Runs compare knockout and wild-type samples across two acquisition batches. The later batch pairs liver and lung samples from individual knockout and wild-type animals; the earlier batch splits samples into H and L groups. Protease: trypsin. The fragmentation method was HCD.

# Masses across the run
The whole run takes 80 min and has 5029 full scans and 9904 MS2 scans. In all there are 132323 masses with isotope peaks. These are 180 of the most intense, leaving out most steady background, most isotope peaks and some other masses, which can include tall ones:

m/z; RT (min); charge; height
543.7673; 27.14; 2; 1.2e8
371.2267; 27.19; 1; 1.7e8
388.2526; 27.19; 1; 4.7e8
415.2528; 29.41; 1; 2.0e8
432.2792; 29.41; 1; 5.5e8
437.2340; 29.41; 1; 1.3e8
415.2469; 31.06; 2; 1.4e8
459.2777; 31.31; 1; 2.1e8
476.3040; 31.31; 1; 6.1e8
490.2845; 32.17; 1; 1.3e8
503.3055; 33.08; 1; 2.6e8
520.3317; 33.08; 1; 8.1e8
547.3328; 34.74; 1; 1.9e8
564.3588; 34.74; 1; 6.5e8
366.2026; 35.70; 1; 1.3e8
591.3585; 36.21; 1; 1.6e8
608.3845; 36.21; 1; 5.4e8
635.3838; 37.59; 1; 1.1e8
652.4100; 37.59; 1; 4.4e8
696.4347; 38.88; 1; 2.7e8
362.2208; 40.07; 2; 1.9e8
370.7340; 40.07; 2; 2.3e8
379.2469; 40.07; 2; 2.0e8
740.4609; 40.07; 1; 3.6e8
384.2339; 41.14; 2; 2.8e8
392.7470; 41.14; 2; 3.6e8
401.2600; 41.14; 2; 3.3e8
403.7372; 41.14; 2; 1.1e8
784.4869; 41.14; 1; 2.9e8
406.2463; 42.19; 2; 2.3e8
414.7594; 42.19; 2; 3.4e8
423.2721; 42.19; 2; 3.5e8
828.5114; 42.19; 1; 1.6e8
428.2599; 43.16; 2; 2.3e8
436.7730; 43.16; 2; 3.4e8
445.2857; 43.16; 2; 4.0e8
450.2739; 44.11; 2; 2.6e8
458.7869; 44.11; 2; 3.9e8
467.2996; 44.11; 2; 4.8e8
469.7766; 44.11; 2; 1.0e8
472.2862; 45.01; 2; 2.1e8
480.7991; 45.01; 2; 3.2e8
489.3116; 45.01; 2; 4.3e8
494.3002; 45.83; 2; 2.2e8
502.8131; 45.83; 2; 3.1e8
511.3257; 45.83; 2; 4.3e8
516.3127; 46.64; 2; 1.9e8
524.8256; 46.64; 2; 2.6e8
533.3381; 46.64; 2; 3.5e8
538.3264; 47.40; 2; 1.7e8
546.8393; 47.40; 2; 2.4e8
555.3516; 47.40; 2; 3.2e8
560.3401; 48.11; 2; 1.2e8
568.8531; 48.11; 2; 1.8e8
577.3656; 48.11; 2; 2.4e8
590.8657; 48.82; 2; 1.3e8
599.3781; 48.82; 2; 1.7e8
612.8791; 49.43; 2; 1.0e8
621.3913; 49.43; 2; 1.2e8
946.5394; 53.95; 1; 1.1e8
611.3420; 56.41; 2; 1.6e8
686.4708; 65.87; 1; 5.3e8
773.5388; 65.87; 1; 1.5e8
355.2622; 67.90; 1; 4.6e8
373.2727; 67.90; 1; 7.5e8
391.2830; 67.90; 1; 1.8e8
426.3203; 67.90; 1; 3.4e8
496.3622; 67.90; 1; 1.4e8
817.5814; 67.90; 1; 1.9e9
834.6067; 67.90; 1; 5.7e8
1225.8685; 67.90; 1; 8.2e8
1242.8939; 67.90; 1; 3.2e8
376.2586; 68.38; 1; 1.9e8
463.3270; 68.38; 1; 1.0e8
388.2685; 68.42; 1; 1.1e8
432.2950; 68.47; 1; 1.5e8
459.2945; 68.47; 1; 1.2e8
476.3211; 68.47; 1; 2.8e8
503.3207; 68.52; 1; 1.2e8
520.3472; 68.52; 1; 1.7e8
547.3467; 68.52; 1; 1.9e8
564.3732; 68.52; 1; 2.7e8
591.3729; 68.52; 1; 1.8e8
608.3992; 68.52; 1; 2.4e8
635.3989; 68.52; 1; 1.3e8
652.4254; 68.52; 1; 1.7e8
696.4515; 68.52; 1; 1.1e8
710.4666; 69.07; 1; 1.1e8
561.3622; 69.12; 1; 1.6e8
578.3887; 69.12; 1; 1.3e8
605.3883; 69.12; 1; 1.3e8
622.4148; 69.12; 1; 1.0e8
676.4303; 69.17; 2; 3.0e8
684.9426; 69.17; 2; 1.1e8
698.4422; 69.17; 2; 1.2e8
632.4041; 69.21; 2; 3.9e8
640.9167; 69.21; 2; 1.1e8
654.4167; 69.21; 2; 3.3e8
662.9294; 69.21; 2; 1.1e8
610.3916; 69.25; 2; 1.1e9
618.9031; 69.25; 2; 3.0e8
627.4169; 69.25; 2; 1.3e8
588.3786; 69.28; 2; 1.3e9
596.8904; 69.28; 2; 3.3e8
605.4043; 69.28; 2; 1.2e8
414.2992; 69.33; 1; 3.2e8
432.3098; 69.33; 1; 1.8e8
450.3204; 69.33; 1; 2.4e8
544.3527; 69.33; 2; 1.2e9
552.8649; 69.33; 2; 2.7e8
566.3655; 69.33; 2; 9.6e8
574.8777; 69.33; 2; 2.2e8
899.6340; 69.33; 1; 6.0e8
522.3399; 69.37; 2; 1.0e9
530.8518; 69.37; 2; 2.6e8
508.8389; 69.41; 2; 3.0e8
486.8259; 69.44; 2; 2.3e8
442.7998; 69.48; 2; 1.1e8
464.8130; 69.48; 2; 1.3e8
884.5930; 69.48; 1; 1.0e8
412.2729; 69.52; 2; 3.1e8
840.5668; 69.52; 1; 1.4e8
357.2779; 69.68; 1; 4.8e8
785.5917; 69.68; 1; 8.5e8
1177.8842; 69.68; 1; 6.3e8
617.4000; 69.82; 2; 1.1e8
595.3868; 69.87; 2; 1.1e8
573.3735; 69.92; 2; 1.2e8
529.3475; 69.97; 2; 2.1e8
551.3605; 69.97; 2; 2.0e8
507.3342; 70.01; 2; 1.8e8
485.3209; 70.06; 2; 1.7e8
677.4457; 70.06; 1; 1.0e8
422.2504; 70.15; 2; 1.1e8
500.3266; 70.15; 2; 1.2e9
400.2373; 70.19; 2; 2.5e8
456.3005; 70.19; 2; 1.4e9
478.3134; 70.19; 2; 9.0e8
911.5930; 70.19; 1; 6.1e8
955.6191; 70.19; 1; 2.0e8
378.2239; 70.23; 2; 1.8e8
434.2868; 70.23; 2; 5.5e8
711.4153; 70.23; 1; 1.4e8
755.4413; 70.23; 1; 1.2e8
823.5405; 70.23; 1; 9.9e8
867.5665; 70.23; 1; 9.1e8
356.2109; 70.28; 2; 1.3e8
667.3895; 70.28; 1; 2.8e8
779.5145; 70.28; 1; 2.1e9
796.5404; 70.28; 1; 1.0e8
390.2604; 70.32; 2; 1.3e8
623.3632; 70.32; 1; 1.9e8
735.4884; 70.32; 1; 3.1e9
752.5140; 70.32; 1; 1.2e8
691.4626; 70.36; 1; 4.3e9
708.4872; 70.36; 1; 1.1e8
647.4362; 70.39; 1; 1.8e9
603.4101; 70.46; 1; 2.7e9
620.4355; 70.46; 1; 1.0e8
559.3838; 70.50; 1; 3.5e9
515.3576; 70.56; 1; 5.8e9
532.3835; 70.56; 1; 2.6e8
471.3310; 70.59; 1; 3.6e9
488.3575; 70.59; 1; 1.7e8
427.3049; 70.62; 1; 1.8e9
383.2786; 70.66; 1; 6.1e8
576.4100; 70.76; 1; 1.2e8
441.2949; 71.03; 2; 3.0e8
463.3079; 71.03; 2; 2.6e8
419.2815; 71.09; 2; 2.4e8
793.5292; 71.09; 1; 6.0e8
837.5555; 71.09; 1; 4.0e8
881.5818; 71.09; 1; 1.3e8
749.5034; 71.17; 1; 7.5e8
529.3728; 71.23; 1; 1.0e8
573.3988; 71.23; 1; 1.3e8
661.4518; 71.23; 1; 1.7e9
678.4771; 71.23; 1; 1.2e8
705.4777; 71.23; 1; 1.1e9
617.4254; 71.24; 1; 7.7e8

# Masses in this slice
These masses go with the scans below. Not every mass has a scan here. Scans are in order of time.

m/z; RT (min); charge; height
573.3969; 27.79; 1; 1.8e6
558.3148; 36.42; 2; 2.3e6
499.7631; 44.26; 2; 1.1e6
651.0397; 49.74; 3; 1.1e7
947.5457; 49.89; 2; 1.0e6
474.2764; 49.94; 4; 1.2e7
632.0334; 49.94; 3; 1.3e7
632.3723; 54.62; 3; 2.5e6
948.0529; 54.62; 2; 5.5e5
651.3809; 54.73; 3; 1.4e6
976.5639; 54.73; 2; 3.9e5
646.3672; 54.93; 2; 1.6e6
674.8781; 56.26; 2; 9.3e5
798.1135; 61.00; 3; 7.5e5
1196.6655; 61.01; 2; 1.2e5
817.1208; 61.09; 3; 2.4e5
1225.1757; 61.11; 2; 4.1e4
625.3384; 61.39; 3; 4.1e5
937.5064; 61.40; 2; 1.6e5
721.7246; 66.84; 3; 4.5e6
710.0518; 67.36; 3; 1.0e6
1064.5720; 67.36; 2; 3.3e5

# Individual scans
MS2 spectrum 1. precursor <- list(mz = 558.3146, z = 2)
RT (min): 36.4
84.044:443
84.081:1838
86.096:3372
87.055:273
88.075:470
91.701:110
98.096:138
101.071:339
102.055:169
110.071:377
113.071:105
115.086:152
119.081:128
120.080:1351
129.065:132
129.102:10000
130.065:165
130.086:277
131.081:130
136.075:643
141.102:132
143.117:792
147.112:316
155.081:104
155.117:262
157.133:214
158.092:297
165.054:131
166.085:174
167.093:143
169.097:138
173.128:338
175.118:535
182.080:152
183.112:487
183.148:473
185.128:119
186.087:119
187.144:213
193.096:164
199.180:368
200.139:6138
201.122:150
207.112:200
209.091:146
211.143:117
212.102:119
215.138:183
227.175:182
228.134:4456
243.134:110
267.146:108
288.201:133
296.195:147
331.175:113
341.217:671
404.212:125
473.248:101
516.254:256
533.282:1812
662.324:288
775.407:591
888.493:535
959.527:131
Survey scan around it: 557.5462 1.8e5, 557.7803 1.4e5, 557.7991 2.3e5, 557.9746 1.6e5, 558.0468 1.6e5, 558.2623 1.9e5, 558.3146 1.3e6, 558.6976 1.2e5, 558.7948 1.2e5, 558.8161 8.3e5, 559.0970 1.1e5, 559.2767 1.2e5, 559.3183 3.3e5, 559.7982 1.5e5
Possible peptides:
  [+57.0215]-VAIIEPGGFR - probable
Ion assignments:
imm(E-H2O): 84.044
imm(L/I): 86.096
imm(E): 102.055
imm(F): 120.080
a1: 129.102
int PG: 155.081
int AI-CO: 157.133
y1-NH3: 158.092
y1: 175.118
int AI: 185.128
int II-CO: 199.180
a2: 200.139
int PGG: 212.102
int IE-CO: 215.138
int II: 227.175
b2: 228.134
int IE: 243.134
y5(2+): 267.146
b3: 341.217
y5-NH3: 516.254
y5: 533.282
y6: 662.324
y7: 775.407
y8: 888.493
y9: 959.527

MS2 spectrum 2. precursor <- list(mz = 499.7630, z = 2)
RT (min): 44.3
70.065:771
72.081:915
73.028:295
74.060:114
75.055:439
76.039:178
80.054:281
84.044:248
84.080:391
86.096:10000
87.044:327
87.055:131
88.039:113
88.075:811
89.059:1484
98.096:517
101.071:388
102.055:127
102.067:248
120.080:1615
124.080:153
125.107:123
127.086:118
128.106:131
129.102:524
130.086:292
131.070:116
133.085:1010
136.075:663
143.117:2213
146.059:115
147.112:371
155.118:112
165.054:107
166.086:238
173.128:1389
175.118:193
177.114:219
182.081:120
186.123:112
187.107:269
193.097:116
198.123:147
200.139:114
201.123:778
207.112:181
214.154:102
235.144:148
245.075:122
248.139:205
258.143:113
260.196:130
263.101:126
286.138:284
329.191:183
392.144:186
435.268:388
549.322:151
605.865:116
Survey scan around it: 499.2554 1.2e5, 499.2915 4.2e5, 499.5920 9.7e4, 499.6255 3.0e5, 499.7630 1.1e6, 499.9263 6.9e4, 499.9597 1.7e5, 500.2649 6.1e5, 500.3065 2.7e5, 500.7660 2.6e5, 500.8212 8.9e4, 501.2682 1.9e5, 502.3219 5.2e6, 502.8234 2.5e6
Possible peptides:
  ISFDEFIK - probable
Ion assignments:
imm(E-H2O): 84.044
imm(K-NH3): 84.080
imm(L/I): 86.096
imm(D): 88.039
imm(E): 102.055
imm(F): 120.080
y1-H2O: 129.102
y1-NH3: 130.086
y1: 147.112
a2: 173.128
b2: 201.123
int DE: 245.075
y2: 260.196
int FD: 263.101
int FDE: 392.144

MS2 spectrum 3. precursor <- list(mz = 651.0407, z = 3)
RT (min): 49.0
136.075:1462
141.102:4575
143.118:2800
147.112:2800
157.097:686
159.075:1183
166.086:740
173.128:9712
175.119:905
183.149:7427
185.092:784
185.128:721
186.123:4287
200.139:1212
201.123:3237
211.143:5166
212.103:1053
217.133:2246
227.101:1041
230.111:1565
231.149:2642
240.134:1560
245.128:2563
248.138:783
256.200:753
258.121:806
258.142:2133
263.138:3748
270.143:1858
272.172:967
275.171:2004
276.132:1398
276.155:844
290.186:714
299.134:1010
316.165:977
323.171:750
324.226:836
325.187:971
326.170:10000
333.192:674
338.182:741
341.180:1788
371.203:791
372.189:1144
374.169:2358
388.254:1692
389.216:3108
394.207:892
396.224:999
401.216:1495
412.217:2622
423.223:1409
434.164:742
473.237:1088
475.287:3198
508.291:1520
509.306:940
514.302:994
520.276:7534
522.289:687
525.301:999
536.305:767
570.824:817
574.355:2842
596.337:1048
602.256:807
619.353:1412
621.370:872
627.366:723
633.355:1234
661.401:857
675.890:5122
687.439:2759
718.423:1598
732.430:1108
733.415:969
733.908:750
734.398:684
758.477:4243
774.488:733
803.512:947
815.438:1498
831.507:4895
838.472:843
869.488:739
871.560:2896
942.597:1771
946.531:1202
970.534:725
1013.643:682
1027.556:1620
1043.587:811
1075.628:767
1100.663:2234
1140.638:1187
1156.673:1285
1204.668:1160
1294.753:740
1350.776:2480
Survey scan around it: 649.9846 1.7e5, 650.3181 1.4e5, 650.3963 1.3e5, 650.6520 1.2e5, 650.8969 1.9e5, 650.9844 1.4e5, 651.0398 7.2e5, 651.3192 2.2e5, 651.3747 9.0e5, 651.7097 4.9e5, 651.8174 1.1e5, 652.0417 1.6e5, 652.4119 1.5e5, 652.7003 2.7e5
Possible peptides:
  KFPLDPLITH[+57.0215]VLPFEK - possible
Ion assignments:
y1: 147.112
y2-H2O: 258.142
y2: 276.155
b6-NH3(2+): 341.180
y3: 423.223
y4: 520.276
y9(2+): 570.824
y10(2+): 627.366
y5: 633.355
y11(2+): 675.890
y6: 732.430
y8: 1027.556
y9: 1140.638
y11: 1350.776

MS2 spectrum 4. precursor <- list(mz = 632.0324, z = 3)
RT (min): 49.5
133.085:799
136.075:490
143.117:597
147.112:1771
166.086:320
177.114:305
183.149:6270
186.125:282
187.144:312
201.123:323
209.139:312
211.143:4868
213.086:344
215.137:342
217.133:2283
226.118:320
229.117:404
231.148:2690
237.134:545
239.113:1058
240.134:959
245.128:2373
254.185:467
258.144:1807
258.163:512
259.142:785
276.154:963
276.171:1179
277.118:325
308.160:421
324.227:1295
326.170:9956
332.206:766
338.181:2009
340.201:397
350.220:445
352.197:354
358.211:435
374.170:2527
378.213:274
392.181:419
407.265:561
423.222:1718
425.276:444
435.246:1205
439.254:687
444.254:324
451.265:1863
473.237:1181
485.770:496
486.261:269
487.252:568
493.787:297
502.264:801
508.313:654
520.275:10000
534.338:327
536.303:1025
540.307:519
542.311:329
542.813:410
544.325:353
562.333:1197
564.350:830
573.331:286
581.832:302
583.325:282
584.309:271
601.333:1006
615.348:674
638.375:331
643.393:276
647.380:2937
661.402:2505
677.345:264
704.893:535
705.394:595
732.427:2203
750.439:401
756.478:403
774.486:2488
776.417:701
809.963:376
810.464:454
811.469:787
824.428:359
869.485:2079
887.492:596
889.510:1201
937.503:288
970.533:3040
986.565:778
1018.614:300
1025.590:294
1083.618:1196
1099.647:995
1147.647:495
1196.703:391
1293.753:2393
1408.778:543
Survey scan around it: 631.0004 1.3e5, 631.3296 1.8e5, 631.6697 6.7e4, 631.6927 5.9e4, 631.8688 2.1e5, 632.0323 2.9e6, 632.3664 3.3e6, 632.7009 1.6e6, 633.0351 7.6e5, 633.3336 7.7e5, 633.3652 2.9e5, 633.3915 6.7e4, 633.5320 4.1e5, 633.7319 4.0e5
Possible peptides:
  KFPLDPLITHVLPFEK - confident
Ion assignments:
y1: 147.112
y2-H2O: 258.144
b2-NH3: 259.142
y2: 276.154
b2: 276.171
int PLI: 324.227
int PLD: 326.170
int THV: 338.181
int HVL: 350.220
int ITH: 352.197
int FPL: 358.211
int PFE: 374.170
y3: 423.222
int PLIT: 425.276
y7(2+): 435.246
int LDPL: 439.254
int ITHV: 451.265
int FPLD: 473.237
y8(2+): 485.770
int LPFE: 487.252
y4-H2O: 502.264
y4: 520.275
int PLDPL: 536.303
y14(3+): 540.307
y9(2+): 542.311
y9(2+) isotope: 542.813
int PLITH: 562.333
b10(2+): 581.832
b5-H2O: 583.325
b5-NH3: 584.309
b5: 601.333
y5-H2O: 615.348
y11-H2O(2+): 638.375
y11(2+): 647.380
int PLITHV: 661.402
y12(2+): 704.893
y12(2+) isotope: 705.394
y6: 732.427
b14(2+): 809.963
b14(2+) isotope: 810.464
b7: 811.469
y7: 869.485
y8: 970.533
y9: 1083.618
y10: 1196.703
y11: 1293.753
y12: 1408.778

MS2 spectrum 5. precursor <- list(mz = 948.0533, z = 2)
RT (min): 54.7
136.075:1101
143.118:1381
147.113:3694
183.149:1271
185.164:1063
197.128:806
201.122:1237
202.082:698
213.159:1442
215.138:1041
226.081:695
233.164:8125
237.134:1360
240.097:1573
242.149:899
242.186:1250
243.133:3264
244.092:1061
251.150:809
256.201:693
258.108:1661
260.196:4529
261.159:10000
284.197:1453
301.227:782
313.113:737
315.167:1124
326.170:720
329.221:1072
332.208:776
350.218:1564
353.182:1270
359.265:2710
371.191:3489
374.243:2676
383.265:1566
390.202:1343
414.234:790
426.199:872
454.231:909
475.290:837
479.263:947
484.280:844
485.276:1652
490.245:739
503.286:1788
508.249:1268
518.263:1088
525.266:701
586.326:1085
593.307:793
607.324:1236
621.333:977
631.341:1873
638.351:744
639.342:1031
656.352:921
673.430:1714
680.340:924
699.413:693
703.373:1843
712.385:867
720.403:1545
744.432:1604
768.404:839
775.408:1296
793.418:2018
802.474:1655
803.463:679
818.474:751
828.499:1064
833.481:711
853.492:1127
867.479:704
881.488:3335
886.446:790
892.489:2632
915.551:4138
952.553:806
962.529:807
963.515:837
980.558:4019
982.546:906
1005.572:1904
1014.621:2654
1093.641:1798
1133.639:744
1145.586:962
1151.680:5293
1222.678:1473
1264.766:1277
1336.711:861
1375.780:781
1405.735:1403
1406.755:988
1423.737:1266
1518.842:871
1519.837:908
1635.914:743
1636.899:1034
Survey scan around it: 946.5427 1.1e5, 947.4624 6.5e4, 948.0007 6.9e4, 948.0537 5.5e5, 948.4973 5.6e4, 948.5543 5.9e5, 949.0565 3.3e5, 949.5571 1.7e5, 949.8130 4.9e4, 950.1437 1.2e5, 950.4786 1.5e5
Possible peptides:
  LFLEQIHVLENSLVLK - confident
Ion assignments:
y1: 147.113
int VL-CO: 185.164
int SL: 201.122
int NS: 202.082
int VL: 213.159
int LE-CO: 215.138
int EN-H2O: 226.081
a2: 233.164
int HV: 237.134
int EQ-H2O: 240.097
int QI: 242.149
y2-H2O: 242.186
int LE: 243.133
int EN: 244.092
int IH: 251.150
int EQ: 258.108
y2: 260.196
b2: 261.159
int NSL: 315.167
int IHV: 350.218
int LEQ-H2O: 353.182
y3: 359.265
int LEQ: 371.191
b3: 374.243
int FLE: 390.202
int NSLV: 414.234
a4: 475.290
int HVLE: 479.263
int LEQI: 484.280
b4-H2O: 485.276
b4: 503.286
int EQIH: 508.249
int FLEQ: 518.263
b5: 631.341
y6: 673.430
b12-H2O(2+): 703.373
b12(2+): 712.385
b6: 744.432
y7: 802.474
a7: 853.492
b7: 881.488
y8: 915.551
b8: 980.558
y9: 1014.621
b9: 1093.641
y10: 1151.680
b10: 1222.678
y11: 1264.766
b11: 1336.711
y12-NH3: 1375.780
b12-H2O: 1405.735
b13-H2O: 1518.842
b13-H2O isotope: 1519.837
b14: 1635.914

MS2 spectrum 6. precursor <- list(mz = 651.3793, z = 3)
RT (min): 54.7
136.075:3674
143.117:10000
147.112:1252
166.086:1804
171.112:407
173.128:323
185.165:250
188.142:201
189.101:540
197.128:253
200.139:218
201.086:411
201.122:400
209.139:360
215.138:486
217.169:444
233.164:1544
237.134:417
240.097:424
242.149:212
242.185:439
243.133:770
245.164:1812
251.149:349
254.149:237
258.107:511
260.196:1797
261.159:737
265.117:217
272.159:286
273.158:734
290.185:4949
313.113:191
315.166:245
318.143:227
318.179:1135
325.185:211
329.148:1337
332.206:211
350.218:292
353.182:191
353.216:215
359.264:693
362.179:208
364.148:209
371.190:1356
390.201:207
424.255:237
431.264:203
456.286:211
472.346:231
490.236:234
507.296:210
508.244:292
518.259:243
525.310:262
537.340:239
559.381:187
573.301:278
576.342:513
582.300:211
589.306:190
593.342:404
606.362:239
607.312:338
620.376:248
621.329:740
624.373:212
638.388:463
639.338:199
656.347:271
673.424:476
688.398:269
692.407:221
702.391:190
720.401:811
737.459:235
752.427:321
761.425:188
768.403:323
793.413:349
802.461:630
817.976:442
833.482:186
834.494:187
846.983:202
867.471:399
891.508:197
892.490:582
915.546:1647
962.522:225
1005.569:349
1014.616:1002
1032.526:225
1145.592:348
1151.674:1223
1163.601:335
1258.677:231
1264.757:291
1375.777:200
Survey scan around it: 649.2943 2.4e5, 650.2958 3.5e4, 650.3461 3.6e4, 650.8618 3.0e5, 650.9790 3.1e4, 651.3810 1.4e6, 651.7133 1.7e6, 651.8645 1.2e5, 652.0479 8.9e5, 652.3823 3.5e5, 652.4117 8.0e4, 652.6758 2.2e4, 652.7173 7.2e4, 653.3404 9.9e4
Against scan 5, the neutral mass is about 57.02 Da heavier. The peaks in common include scan 5's y2, y3, y6, y7, y8, y9, y10 and y11. Moved by the same mass: scan 5's b2 to 318.179, b3 to 431.264.
Possible peptides:
  [+57.0215]-LFLEQIHVLENSLVLK - probable
Ion assignments:
a1: 143.117
y1: 147.112
b1: 171.112
int SL-CO: 173.128
int SL: 201.122
int HV-CO: 209.139
int LE-CO: 215.138
int FL-CO: 233.164
int HV: 237.134
int EQ-H2O: 240.097
int QI: 242.149
y2-H2O: 242.185
int LE: 243.133
int IH: 251.149
int EQ: 258.107
y2: 260.196
int FL: 261.159
a2: 290.185
int NSL: 315.166
b2: 318.179
int IHV: 350.218
int LEQ-H2O: 353.182
y3: 359.264
int LEQ: 371.190
int FLE: 390.201
b3: 431.264
y4: 472.346
int FLEQ: 518.259
y5: 559.381
y10(2+): 576.342
y11-NH3(2+): 624.373
y6: 673.424
y12-NH3(2+): 688.398
y13-H2O(2+): 752.427
y13(2+): 761.425
y7: 802.461
y14(2+): 817.976
y15(2+): 891.508
y8: 915.546
y9: 1014.616
y10: 1151.674
y11: 1264.757
y12-NH3: 1375.777

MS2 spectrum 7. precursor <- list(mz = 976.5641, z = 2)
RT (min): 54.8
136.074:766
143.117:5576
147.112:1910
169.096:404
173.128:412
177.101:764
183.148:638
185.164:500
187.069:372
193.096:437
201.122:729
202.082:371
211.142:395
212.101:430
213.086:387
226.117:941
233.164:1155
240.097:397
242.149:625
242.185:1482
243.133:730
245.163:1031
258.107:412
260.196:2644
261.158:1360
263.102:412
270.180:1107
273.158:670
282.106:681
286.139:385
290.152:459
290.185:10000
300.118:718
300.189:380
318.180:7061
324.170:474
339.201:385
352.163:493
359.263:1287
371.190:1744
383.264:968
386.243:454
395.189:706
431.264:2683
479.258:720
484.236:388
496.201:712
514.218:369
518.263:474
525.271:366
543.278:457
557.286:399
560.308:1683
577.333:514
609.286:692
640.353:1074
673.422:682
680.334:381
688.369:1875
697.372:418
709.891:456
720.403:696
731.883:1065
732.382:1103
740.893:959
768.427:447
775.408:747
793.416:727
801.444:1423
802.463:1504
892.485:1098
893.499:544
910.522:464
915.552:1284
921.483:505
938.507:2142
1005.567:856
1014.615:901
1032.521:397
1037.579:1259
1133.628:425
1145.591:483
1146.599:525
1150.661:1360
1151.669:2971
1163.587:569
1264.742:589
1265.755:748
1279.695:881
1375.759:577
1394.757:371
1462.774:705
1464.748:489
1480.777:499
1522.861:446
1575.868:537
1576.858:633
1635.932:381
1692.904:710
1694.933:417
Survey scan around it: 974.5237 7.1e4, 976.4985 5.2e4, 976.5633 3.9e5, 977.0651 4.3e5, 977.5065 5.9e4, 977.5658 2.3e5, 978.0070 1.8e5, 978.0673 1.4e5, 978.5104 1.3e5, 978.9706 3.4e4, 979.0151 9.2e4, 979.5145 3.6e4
The same neutral mass as scan 6, in a different charge state and at about the same time. Shared peaks include scan 6's y2, y3, y6, y7, y8, y9, y10 and y11.
Possible peptides:
  [+57.0215]-LFLEQIHVLENSLVLK - likely
Ion assignments:
a1: 143.117
y1: 147.112
int SL-CO: 173.128
int SL: 201.122
int NS: 202.082
int FL-CO: 233.164
int EQ-H2O: 240.097
int QI: 242.149
y2-H2O: 242.185
int LE: 243.133
int EQ: 258.107
y2: 260.196
int FL: 261.158
a2: 290.185
int SLV: 300.189
b2: 318.180
y3: 359.263
int LEQ: 371.190
b3: 431.264
int HVLE: 479.258
int FLEQ: 518.263
b4: 560.308
b10(2+): 640.353
y6: 673.422
b5: 688.369
b11(2+): 697.372
b12-H2O(2+): 731.883
b12-NH3(2+): 732.382
b12(2+): 740.893
b6: 801.444
y7: 802.463
y8: 915.552
b7-NH3: 921.483
b7: 938.507
y9: 1014.615
b8: 1037.579
b9-NH3: 1133.628
b9: 1150.661
y10: 1151.669
y11: 1264.742
y11 isotope: 1265.755
b10: 1279.695
b12-H2O: 1462.774
b12: 1480.777
b13-H2O: 1575.868
b13-NH3: 1576.858
b14: 1692.904

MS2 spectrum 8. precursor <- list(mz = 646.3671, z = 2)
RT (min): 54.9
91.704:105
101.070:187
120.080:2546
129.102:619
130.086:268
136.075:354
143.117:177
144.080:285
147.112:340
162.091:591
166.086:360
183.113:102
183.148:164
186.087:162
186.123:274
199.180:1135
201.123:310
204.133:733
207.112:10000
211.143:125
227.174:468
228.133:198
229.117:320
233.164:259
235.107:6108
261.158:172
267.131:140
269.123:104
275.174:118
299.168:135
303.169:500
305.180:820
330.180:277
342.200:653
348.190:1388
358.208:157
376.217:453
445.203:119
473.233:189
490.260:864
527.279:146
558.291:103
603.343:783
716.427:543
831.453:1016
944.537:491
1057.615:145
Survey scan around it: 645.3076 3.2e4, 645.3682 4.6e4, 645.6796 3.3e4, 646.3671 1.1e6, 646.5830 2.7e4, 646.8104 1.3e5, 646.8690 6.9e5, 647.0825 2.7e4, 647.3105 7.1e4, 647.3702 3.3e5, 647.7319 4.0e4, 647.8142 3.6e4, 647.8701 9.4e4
Possible peptides:
  SFLLDLLNATGK - confident
Ion assignments:
imm(F): 120.080
y1-H2O: 129.102
y1-NH3: 130.086
y1: 147.112
int NA: 186.087
y2-H2O: 186.123
int LL-CO: 199.180
int LD-CO: 201.123
y2: 204.133
a2: 207.112
int LL: 227.174
int LN: 228.133
int LD: 229.117
int FL-CO: 233.164
b2: 235.107
int FL: 261.158
int LNA: 299.168
y3: 305.180
b3-H2O: 330.180
int LLD: 342.200
b3: 348.190
y4-H2O: 358.208
y4: 376.217
y5-NH3: 473.233
y5: 490.260
b5-H2O: 558.291
y6: 603.343
y7: 716.427
y8: 831.453
y9: 944.537
y10: 1057.615

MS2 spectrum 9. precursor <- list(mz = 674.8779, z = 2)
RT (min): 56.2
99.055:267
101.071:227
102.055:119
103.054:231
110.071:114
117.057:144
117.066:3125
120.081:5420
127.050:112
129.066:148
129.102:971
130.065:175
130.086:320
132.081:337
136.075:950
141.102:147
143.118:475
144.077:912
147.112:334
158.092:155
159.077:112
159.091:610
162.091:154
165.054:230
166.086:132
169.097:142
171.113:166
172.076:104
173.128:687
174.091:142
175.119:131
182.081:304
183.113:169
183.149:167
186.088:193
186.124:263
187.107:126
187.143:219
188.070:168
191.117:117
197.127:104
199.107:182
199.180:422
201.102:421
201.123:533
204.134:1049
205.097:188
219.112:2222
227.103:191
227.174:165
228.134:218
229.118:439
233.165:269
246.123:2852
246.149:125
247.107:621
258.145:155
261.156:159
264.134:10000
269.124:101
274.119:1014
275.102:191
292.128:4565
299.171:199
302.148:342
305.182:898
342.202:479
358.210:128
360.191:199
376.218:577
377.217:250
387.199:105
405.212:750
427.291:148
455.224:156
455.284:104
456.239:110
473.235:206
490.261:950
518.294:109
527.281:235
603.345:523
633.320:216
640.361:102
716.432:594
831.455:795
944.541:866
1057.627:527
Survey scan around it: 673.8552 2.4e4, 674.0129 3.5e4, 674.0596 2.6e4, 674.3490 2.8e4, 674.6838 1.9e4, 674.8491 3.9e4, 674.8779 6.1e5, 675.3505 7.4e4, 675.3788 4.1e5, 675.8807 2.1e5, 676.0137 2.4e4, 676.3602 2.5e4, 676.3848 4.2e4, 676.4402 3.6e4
Relative to scan 8, the neutral mass is about 57.02 Da heavier. Recurring here: that scan's y3, y4, y5, y6, y7, y8, y9 and y10. Moved by the same mass: scan 8's b2 to 292.128, b3 to 405.212.
Possible peptides:
  [+57.0215]-SFLLDLLNATGK - likely
Ion assignments:
a1: 117.066
imm(F): 120.081
y1-H2O: 129.102
y1-NH3: 130.086
y1: 147.112
int NA-CO: 158.092
int TG: 159.077
int NA: 186.088
y2-H2O: 186.124
y2-NH3: 187.107
int LL-CO: 199.180
int LD-CO: 201.123
y2: 204.134
int LL: 227.174
int LN: 228.134
int LD: 229.118
a2: 264.134
b2-H2O: 274.119
b2: 292.128
int LNA: 299.171
y3: 305.182
int LLD: 342.202
y4-H2O: 358.210
y4: 376.218
a3: 377.217
b3-H2O: 387.199
b3: 405.212
int LLDL: 455.284
y5-NH3: 473.235
y5: 490.261
b4: 518.294
y6: 603.345
b5: 633.320
y7: 716.432
y8: 831.455
y9: 944.541
y10: 1057.627

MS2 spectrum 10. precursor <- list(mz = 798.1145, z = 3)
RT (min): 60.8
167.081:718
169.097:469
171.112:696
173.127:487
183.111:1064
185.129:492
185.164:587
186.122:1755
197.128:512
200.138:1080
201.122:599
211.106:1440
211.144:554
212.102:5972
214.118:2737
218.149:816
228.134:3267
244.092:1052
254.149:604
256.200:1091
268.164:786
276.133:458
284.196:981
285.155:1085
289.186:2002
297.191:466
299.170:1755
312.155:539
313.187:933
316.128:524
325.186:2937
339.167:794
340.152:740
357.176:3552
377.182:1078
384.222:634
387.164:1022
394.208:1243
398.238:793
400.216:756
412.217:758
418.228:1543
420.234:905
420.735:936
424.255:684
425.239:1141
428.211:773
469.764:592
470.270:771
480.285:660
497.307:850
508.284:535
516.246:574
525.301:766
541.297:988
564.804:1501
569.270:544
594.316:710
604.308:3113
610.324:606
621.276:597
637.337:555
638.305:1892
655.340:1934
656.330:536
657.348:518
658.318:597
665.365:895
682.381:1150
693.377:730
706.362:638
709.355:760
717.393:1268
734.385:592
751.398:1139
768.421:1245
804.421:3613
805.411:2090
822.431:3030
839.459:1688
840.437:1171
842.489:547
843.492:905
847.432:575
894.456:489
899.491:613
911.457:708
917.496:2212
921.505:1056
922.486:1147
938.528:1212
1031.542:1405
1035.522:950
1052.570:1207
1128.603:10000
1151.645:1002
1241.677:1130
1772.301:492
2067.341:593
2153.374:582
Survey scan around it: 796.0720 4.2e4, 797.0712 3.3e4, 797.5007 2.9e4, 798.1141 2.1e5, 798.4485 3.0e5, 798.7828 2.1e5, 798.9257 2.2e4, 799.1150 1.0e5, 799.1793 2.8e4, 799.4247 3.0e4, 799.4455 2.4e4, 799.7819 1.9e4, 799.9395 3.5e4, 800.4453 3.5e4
Possible peptides:
  LNEIANLAVNVIPNLSLWEAAK - confident
Ion assignments:
int AV: 171.112
int IA: 185.129
int VN-CO: 186.122
a2: 200.138
y2-NH3: 201.122
b2-NH3: 211.106
int IP: 211.144
int PN: 212.102
int VN: 214.118
y2: 218.149
b2: 228.134
int NE: 244.092
int LAV: 284.196
int AVN: 285.155
y3: 289.186
int IAN: 299.170
int VNV: 313.187
int WE: 316.128
int IPN: 325.186
b3-H2O: 339.167
b3-NH3: 340.152
b3: 357.176
int AVNV: 384.222
int WEA: 387.164
int NLAV: 398.238
y4-H2O: 400.216
int PNLS: 412.217
y4: 418.228
int NVIP: 424.255
int NEIA: 428.211
int SLWE: 516.246
int PNLSL: 525.301
b5: 541.297
y10(2+): 564.804
y5: 604.308
b6: 655.340
y6: 717.393
b7-NH3: 751.398
b7: 768.421
y7: 804.421
b8-NH3: 822.431
b8: 839.459
y8-H2O: 899.491
y8: 917.496
b9-NH3: 921.505
b9: 938.528
y9: 1031.542
b10: 1052.570
y10: 1128.603
b11: 1151.645
y11: 1241.677

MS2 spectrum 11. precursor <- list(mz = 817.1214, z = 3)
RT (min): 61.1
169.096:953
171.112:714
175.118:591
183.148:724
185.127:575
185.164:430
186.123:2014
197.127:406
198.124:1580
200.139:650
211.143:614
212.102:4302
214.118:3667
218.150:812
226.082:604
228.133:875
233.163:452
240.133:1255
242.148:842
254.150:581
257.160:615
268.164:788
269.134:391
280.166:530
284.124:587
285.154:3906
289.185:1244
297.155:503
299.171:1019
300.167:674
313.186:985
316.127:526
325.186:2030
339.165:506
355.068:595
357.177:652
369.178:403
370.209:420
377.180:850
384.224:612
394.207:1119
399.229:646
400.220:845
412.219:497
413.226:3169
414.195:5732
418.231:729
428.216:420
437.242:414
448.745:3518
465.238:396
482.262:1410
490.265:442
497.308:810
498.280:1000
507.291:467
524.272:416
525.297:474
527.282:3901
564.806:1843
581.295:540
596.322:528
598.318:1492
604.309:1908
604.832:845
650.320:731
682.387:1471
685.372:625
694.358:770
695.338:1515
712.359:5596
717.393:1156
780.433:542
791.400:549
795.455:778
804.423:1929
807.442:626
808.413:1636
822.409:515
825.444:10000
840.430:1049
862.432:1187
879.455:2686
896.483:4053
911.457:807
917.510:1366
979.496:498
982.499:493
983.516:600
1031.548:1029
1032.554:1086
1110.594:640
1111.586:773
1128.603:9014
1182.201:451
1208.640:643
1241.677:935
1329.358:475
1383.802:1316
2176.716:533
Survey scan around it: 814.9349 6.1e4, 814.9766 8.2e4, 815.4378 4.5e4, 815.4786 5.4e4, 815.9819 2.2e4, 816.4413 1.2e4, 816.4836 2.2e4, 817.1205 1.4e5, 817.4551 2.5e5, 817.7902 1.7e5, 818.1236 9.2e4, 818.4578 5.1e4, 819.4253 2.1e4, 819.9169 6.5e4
Against scan 10, this peptide measures about 57.02 Da heavier. Shared peaks include that scan's y5, y6, y7, y8, y9, y10, y10(2+) and y11. Moved by the same mass: that scan's b2 to 285.154, b3 to 414.195, b5 to 598.318, b6 to 712.359, b7 to 825.444.
Possible peptides:
  [+57.0215]-LNEIANLAVNVIPNLSLWEAAK - probable
Ion assignments:
b1: 171.112
int IP-CO: 183.148
int IA: 185.127
int VN-CO: 186.123
y2-H2O: 200.139
int IP: 211.143
int PN: 212.102
int VN: 214.118
y2: 218.150
int NL: 228.133
a2: 257.160
b2: 285.154
y3: 289.185
int IAN: 299.171
int VNV: 313.186
int WE: 316.127
int IPN: 325.186
int NEI-H2O: 339.165
int NEI: 357.177
int ANLA: 370.209
int AVNV: 384.224
y7-NH3(2+): 394.207
y4-H2O: 400.220
int PNLS: 412.219
b3: 414.195
y4: 418.231
int NEIA: 428.216
b4: 527.282
y10(2+): 564.806
b5-NH3: 581.295
b5: 598.318
y5: 604.309
b6-H2O: 694.358
b6-NH3: 695.338
b6: 712.359
y6: 717.393
y7: 804.423
b7-H2O: 807.442
b7-NH3: 808.413
b7: 825.444
b8-NH3: 879.455
b8: 896.483
y8: 917.510
y9: 1031.548
y9 isotope: 1032.554
y10-H2O: 1110.594
y10-NH3: 1111.586
y10: 1128.603
y11: 1241.677

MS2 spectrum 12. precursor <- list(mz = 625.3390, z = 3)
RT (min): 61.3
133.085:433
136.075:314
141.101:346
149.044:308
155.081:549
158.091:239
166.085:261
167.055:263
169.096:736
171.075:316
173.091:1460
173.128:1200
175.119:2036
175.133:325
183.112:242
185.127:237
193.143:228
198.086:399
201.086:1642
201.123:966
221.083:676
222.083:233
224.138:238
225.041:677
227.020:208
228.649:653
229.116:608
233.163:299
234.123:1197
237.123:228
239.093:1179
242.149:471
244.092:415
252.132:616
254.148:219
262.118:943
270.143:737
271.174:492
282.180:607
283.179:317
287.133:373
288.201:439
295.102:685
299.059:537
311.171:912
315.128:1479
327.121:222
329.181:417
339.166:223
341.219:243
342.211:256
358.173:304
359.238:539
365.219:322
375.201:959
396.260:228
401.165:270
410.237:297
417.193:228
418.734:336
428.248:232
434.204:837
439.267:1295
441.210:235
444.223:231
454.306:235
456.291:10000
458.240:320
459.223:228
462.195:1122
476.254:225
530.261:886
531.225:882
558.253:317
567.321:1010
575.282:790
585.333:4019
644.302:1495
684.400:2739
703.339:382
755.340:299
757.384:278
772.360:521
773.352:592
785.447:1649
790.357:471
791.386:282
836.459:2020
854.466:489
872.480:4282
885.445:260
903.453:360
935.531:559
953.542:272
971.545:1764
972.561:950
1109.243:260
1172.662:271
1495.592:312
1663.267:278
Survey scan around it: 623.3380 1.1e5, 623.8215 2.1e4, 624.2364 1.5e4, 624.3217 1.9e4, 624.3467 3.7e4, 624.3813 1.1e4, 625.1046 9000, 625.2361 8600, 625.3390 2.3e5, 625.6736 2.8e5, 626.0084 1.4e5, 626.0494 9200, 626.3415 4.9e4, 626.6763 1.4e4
Possible peptides:
  AENFIQSIVSTVEPALR - confident
Ion assignments:
int PA-CO: 141.101
y1-NH3: 158.091
int PA: 169.096
a2: 173.091
int SI-CO: 173.128
y1: 175.119
int SI-H2O: 183.112
int AL: 185.127
b2: 201.086
int SI: 201.123
y4(2+): 228.649
int VE: 229.116
int NF-CO: 234.123
int IQ: 242.149
int EN: 244.092
int NF: 262.118
y2-NH3: 271.174
int PAL: 282.180
a3: 287.133
y2: 288.201
int IQS-H2O: 311.171
b3: 315.128
int IQS: 329.181
y3-NH3: 342.211
y3: 359.238
int NFI: 375.201
int STVE: 417.193
int QSIV: 428.248
a4: 434.204
y4-NH3: 439.267
y4: 456.291
b4: 462.195
b5-NH3: 558.253
y5-H2O: 567.321
b5: 575.282
y5: 585.333
y6: 684.400
b6: 703.339
b7-H2O: 772.360
y7: 785.447
y8-H2O: 854.466
y8: 872.480
b8-H2O: 885.445
b8: 903.453
y9-H2O: 953.542
y9: 971.545

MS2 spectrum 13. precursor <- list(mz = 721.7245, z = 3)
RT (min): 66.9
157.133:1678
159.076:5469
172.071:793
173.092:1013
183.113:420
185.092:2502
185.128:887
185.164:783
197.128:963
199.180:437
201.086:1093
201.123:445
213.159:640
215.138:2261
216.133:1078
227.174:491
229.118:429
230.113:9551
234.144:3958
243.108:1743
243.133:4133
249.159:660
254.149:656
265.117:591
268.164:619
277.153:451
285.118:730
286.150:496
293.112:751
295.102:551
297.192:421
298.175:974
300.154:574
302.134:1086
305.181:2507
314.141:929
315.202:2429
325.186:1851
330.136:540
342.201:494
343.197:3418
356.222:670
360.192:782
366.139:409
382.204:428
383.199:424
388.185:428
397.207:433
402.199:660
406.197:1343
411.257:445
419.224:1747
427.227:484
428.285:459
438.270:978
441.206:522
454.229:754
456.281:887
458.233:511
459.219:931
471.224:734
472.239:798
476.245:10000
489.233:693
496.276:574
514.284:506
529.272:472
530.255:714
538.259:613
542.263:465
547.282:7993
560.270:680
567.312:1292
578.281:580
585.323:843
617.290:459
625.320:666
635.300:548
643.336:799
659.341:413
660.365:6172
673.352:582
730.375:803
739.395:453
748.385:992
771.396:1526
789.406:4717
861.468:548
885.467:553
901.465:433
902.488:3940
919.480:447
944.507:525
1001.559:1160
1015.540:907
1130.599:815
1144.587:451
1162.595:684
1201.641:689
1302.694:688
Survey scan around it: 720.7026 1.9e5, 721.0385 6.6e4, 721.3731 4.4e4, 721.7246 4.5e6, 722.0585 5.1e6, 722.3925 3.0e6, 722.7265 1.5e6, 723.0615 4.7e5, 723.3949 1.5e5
Possible peptides: no reliable match

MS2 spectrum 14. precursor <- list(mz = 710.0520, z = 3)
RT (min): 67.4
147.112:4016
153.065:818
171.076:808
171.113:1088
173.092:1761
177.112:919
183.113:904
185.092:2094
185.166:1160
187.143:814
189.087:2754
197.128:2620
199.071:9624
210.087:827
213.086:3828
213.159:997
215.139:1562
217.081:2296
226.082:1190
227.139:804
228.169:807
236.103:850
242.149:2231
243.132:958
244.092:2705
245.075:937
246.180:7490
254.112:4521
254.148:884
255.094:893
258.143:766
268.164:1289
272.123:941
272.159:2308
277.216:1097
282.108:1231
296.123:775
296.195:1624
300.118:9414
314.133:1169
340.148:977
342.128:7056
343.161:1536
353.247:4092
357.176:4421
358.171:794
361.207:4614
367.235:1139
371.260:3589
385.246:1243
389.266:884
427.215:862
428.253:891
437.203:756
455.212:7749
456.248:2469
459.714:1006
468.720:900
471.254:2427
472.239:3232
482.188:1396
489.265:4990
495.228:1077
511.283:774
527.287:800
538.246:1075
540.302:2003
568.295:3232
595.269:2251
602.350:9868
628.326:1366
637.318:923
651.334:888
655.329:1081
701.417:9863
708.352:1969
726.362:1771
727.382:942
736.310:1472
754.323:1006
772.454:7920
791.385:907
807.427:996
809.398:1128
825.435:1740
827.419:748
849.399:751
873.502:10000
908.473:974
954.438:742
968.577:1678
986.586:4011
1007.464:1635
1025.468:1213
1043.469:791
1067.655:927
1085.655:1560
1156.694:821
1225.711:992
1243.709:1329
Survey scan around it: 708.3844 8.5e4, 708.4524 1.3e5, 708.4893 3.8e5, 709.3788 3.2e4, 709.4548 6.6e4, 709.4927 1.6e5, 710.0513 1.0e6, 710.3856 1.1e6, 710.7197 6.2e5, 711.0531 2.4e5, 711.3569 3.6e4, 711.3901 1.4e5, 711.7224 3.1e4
Possible peptides:
  DTTPDELLSAVLTAVLQDVK - confident
Ion assignments:
y1: 147.112
int AV: 171.113
int TA: 173.092
int PD-CO: 185.092
int VL-CO: 185.166
int LT-CO: 187.143
a2: 189.087
int LT-H2O: 197.128
b2-H2O: 199.071
int PD: 213.086
int VL: 213.159
int LT: 215.139
b2: 217.081
y2-H2O: 228.169
int LQ: 242.149
int EL: 243.132
int QD: 244.092
int DE: 245.075
y2: 246.180
int LSA-H2O: 254.148
int SAV: 258.143
int LSA: 272.159
int TPD-H2O: 296.123
b3-H2O: 300.118
int TPD: 314.133
int PDE: 342.128
int QDV: 343.161
int LQD: 357.176
y3: 361.207
int LLSA: 385.246
y8-H2O(2+): 428.253
int PDEL: 455.212
int VLQD: 456.248
y4-H2O: 471.254
y4-NH3: 472.239
y4: 489.265
int PDELL: 568.295
y5: 602.350
int PDELLS: 655.329
y6: 701.417
b7-H2O: 754.323
y7: 772.454
y8: 873.502
b9-H2O: 954.438
y9-H2O: 968.577
y9: 986.586
b10-H2O: 1025.468
y10: 1085.655
y11: 1156.694
y12-H2O: 1225.711

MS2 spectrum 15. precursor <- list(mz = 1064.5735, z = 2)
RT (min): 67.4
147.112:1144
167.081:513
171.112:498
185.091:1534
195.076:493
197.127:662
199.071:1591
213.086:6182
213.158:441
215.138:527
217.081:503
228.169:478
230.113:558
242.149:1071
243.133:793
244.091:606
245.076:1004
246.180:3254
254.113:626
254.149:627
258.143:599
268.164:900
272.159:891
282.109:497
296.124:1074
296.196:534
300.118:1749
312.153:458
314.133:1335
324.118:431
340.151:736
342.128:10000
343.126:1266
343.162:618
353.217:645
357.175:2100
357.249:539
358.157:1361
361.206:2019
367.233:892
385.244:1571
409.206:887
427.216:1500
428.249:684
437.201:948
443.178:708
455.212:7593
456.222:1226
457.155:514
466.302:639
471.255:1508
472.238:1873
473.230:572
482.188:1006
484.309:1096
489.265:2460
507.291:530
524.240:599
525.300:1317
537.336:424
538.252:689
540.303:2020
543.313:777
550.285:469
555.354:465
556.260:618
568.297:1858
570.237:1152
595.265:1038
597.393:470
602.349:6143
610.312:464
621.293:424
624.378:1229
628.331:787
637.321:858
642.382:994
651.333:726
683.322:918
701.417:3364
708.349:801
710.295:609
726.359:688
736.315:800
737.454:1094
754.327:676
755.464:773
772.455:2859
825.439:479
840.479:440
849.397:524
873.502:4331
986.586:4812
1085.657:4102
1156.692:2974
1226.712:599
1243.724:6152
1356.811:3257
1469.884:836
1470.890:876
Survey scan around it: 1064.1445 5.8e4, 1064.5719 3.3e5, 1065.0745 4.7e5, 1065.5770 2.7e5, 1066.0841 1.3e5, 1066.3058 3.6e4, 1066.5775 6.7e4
Same neutral mass as scan 14, in a different charge state and at about the same time. The peaks in common include scan 14's y4, y5, y6, y7, y8, y9, y10 and y11.
Possible peptides:
  DTTPDELLSAVLTAVLQDVK - confident
Ion assignments:
y1: 147.112
b2-H2O: 199.071
b2: 217.081
y2-H2O: 228.169
y2: 246.180
int LSA-H2O: 254.149
int SAV: 258.143
int LSA: 272.159
int TPD-H2O: 296.124
b3-H2O: 300.118
int TPD: 314.133
int PDE-H2O: 324.118
int DEL-H2O: 340.151
int PDE: 342.128
int QDV: 343.162
int LQD: 357.175
int DEL: 358.157
y3: 361.206
int LLSA: 385.244
int TPDE: 443.178
int PDEL: 455.212
y4-H2O: 471.255
y4-NH3: 472.238
y4: 489.265
int PDELL: 568.297
y5: 602.349
y6: 701.417
b7-H2O: 754.327
y7: 772.455
y8: 873.502
y9: 986.586
y10: 1085.657
y11: 1156.692
y12: 1243.724
y13: 1356.811
y14: 1469.884
y14 isotope: 1470.890

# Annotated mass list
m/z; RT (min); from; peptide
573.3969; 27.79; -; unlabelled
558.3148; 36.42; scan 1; [+57.0215]-VAIIEPGGFR
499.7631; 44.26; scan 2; ISFDEFIK
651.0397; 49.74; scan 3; KFPLDPLITH[+57.0215]VLPFEK (uncertain)
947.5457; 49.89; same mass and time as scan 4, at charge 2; KFPLDPLITHVLPFEK
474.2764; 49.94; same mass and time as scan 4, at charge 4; KFPLDPLITHVLPFEK
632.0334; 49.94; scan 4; KFPLDPLITHVLPFEK
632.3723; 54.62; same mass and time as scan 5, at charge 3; LFLEQIHVLENSLVLK
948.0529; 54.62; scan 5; LFLEQIHVLENSLVLK
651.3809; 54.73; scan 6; [+57.0215]-LFLEQIHVLENSLVLK
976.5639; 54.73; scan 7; [+57.0215]-LFLEQIHVLENSLVLK (uncertain)
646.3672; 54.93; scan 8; SFLLDLLNATGK
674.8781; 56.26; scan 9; [+57.0215]-SFLLDLLNATGK (uncertain)
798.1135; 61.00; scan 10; LNEIANLAVNVIPNLSLWEAAK
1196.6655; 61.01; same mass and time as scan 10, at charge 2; LNEIANLAVNVIPNLSLWEAAK
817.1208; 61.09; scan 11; [+57.0215]-LNEIANLAVNVIPNLSLWEAAK
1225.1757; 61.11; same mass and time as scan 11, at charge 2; [+57.0215]-LNEIANLAVNVIPNLSLWEAAK
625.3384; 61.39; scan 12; AENFIQSIVSTVEPALR
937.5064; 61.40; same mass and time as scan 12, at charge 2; AENFIQSIVSTVEPALR
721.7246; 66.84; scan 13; unlabelled
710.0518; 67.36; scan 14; DTTPDELLSAVLTAVLQDVK
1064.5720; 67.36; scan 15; DTTPDELLSAVLTAVLQDVK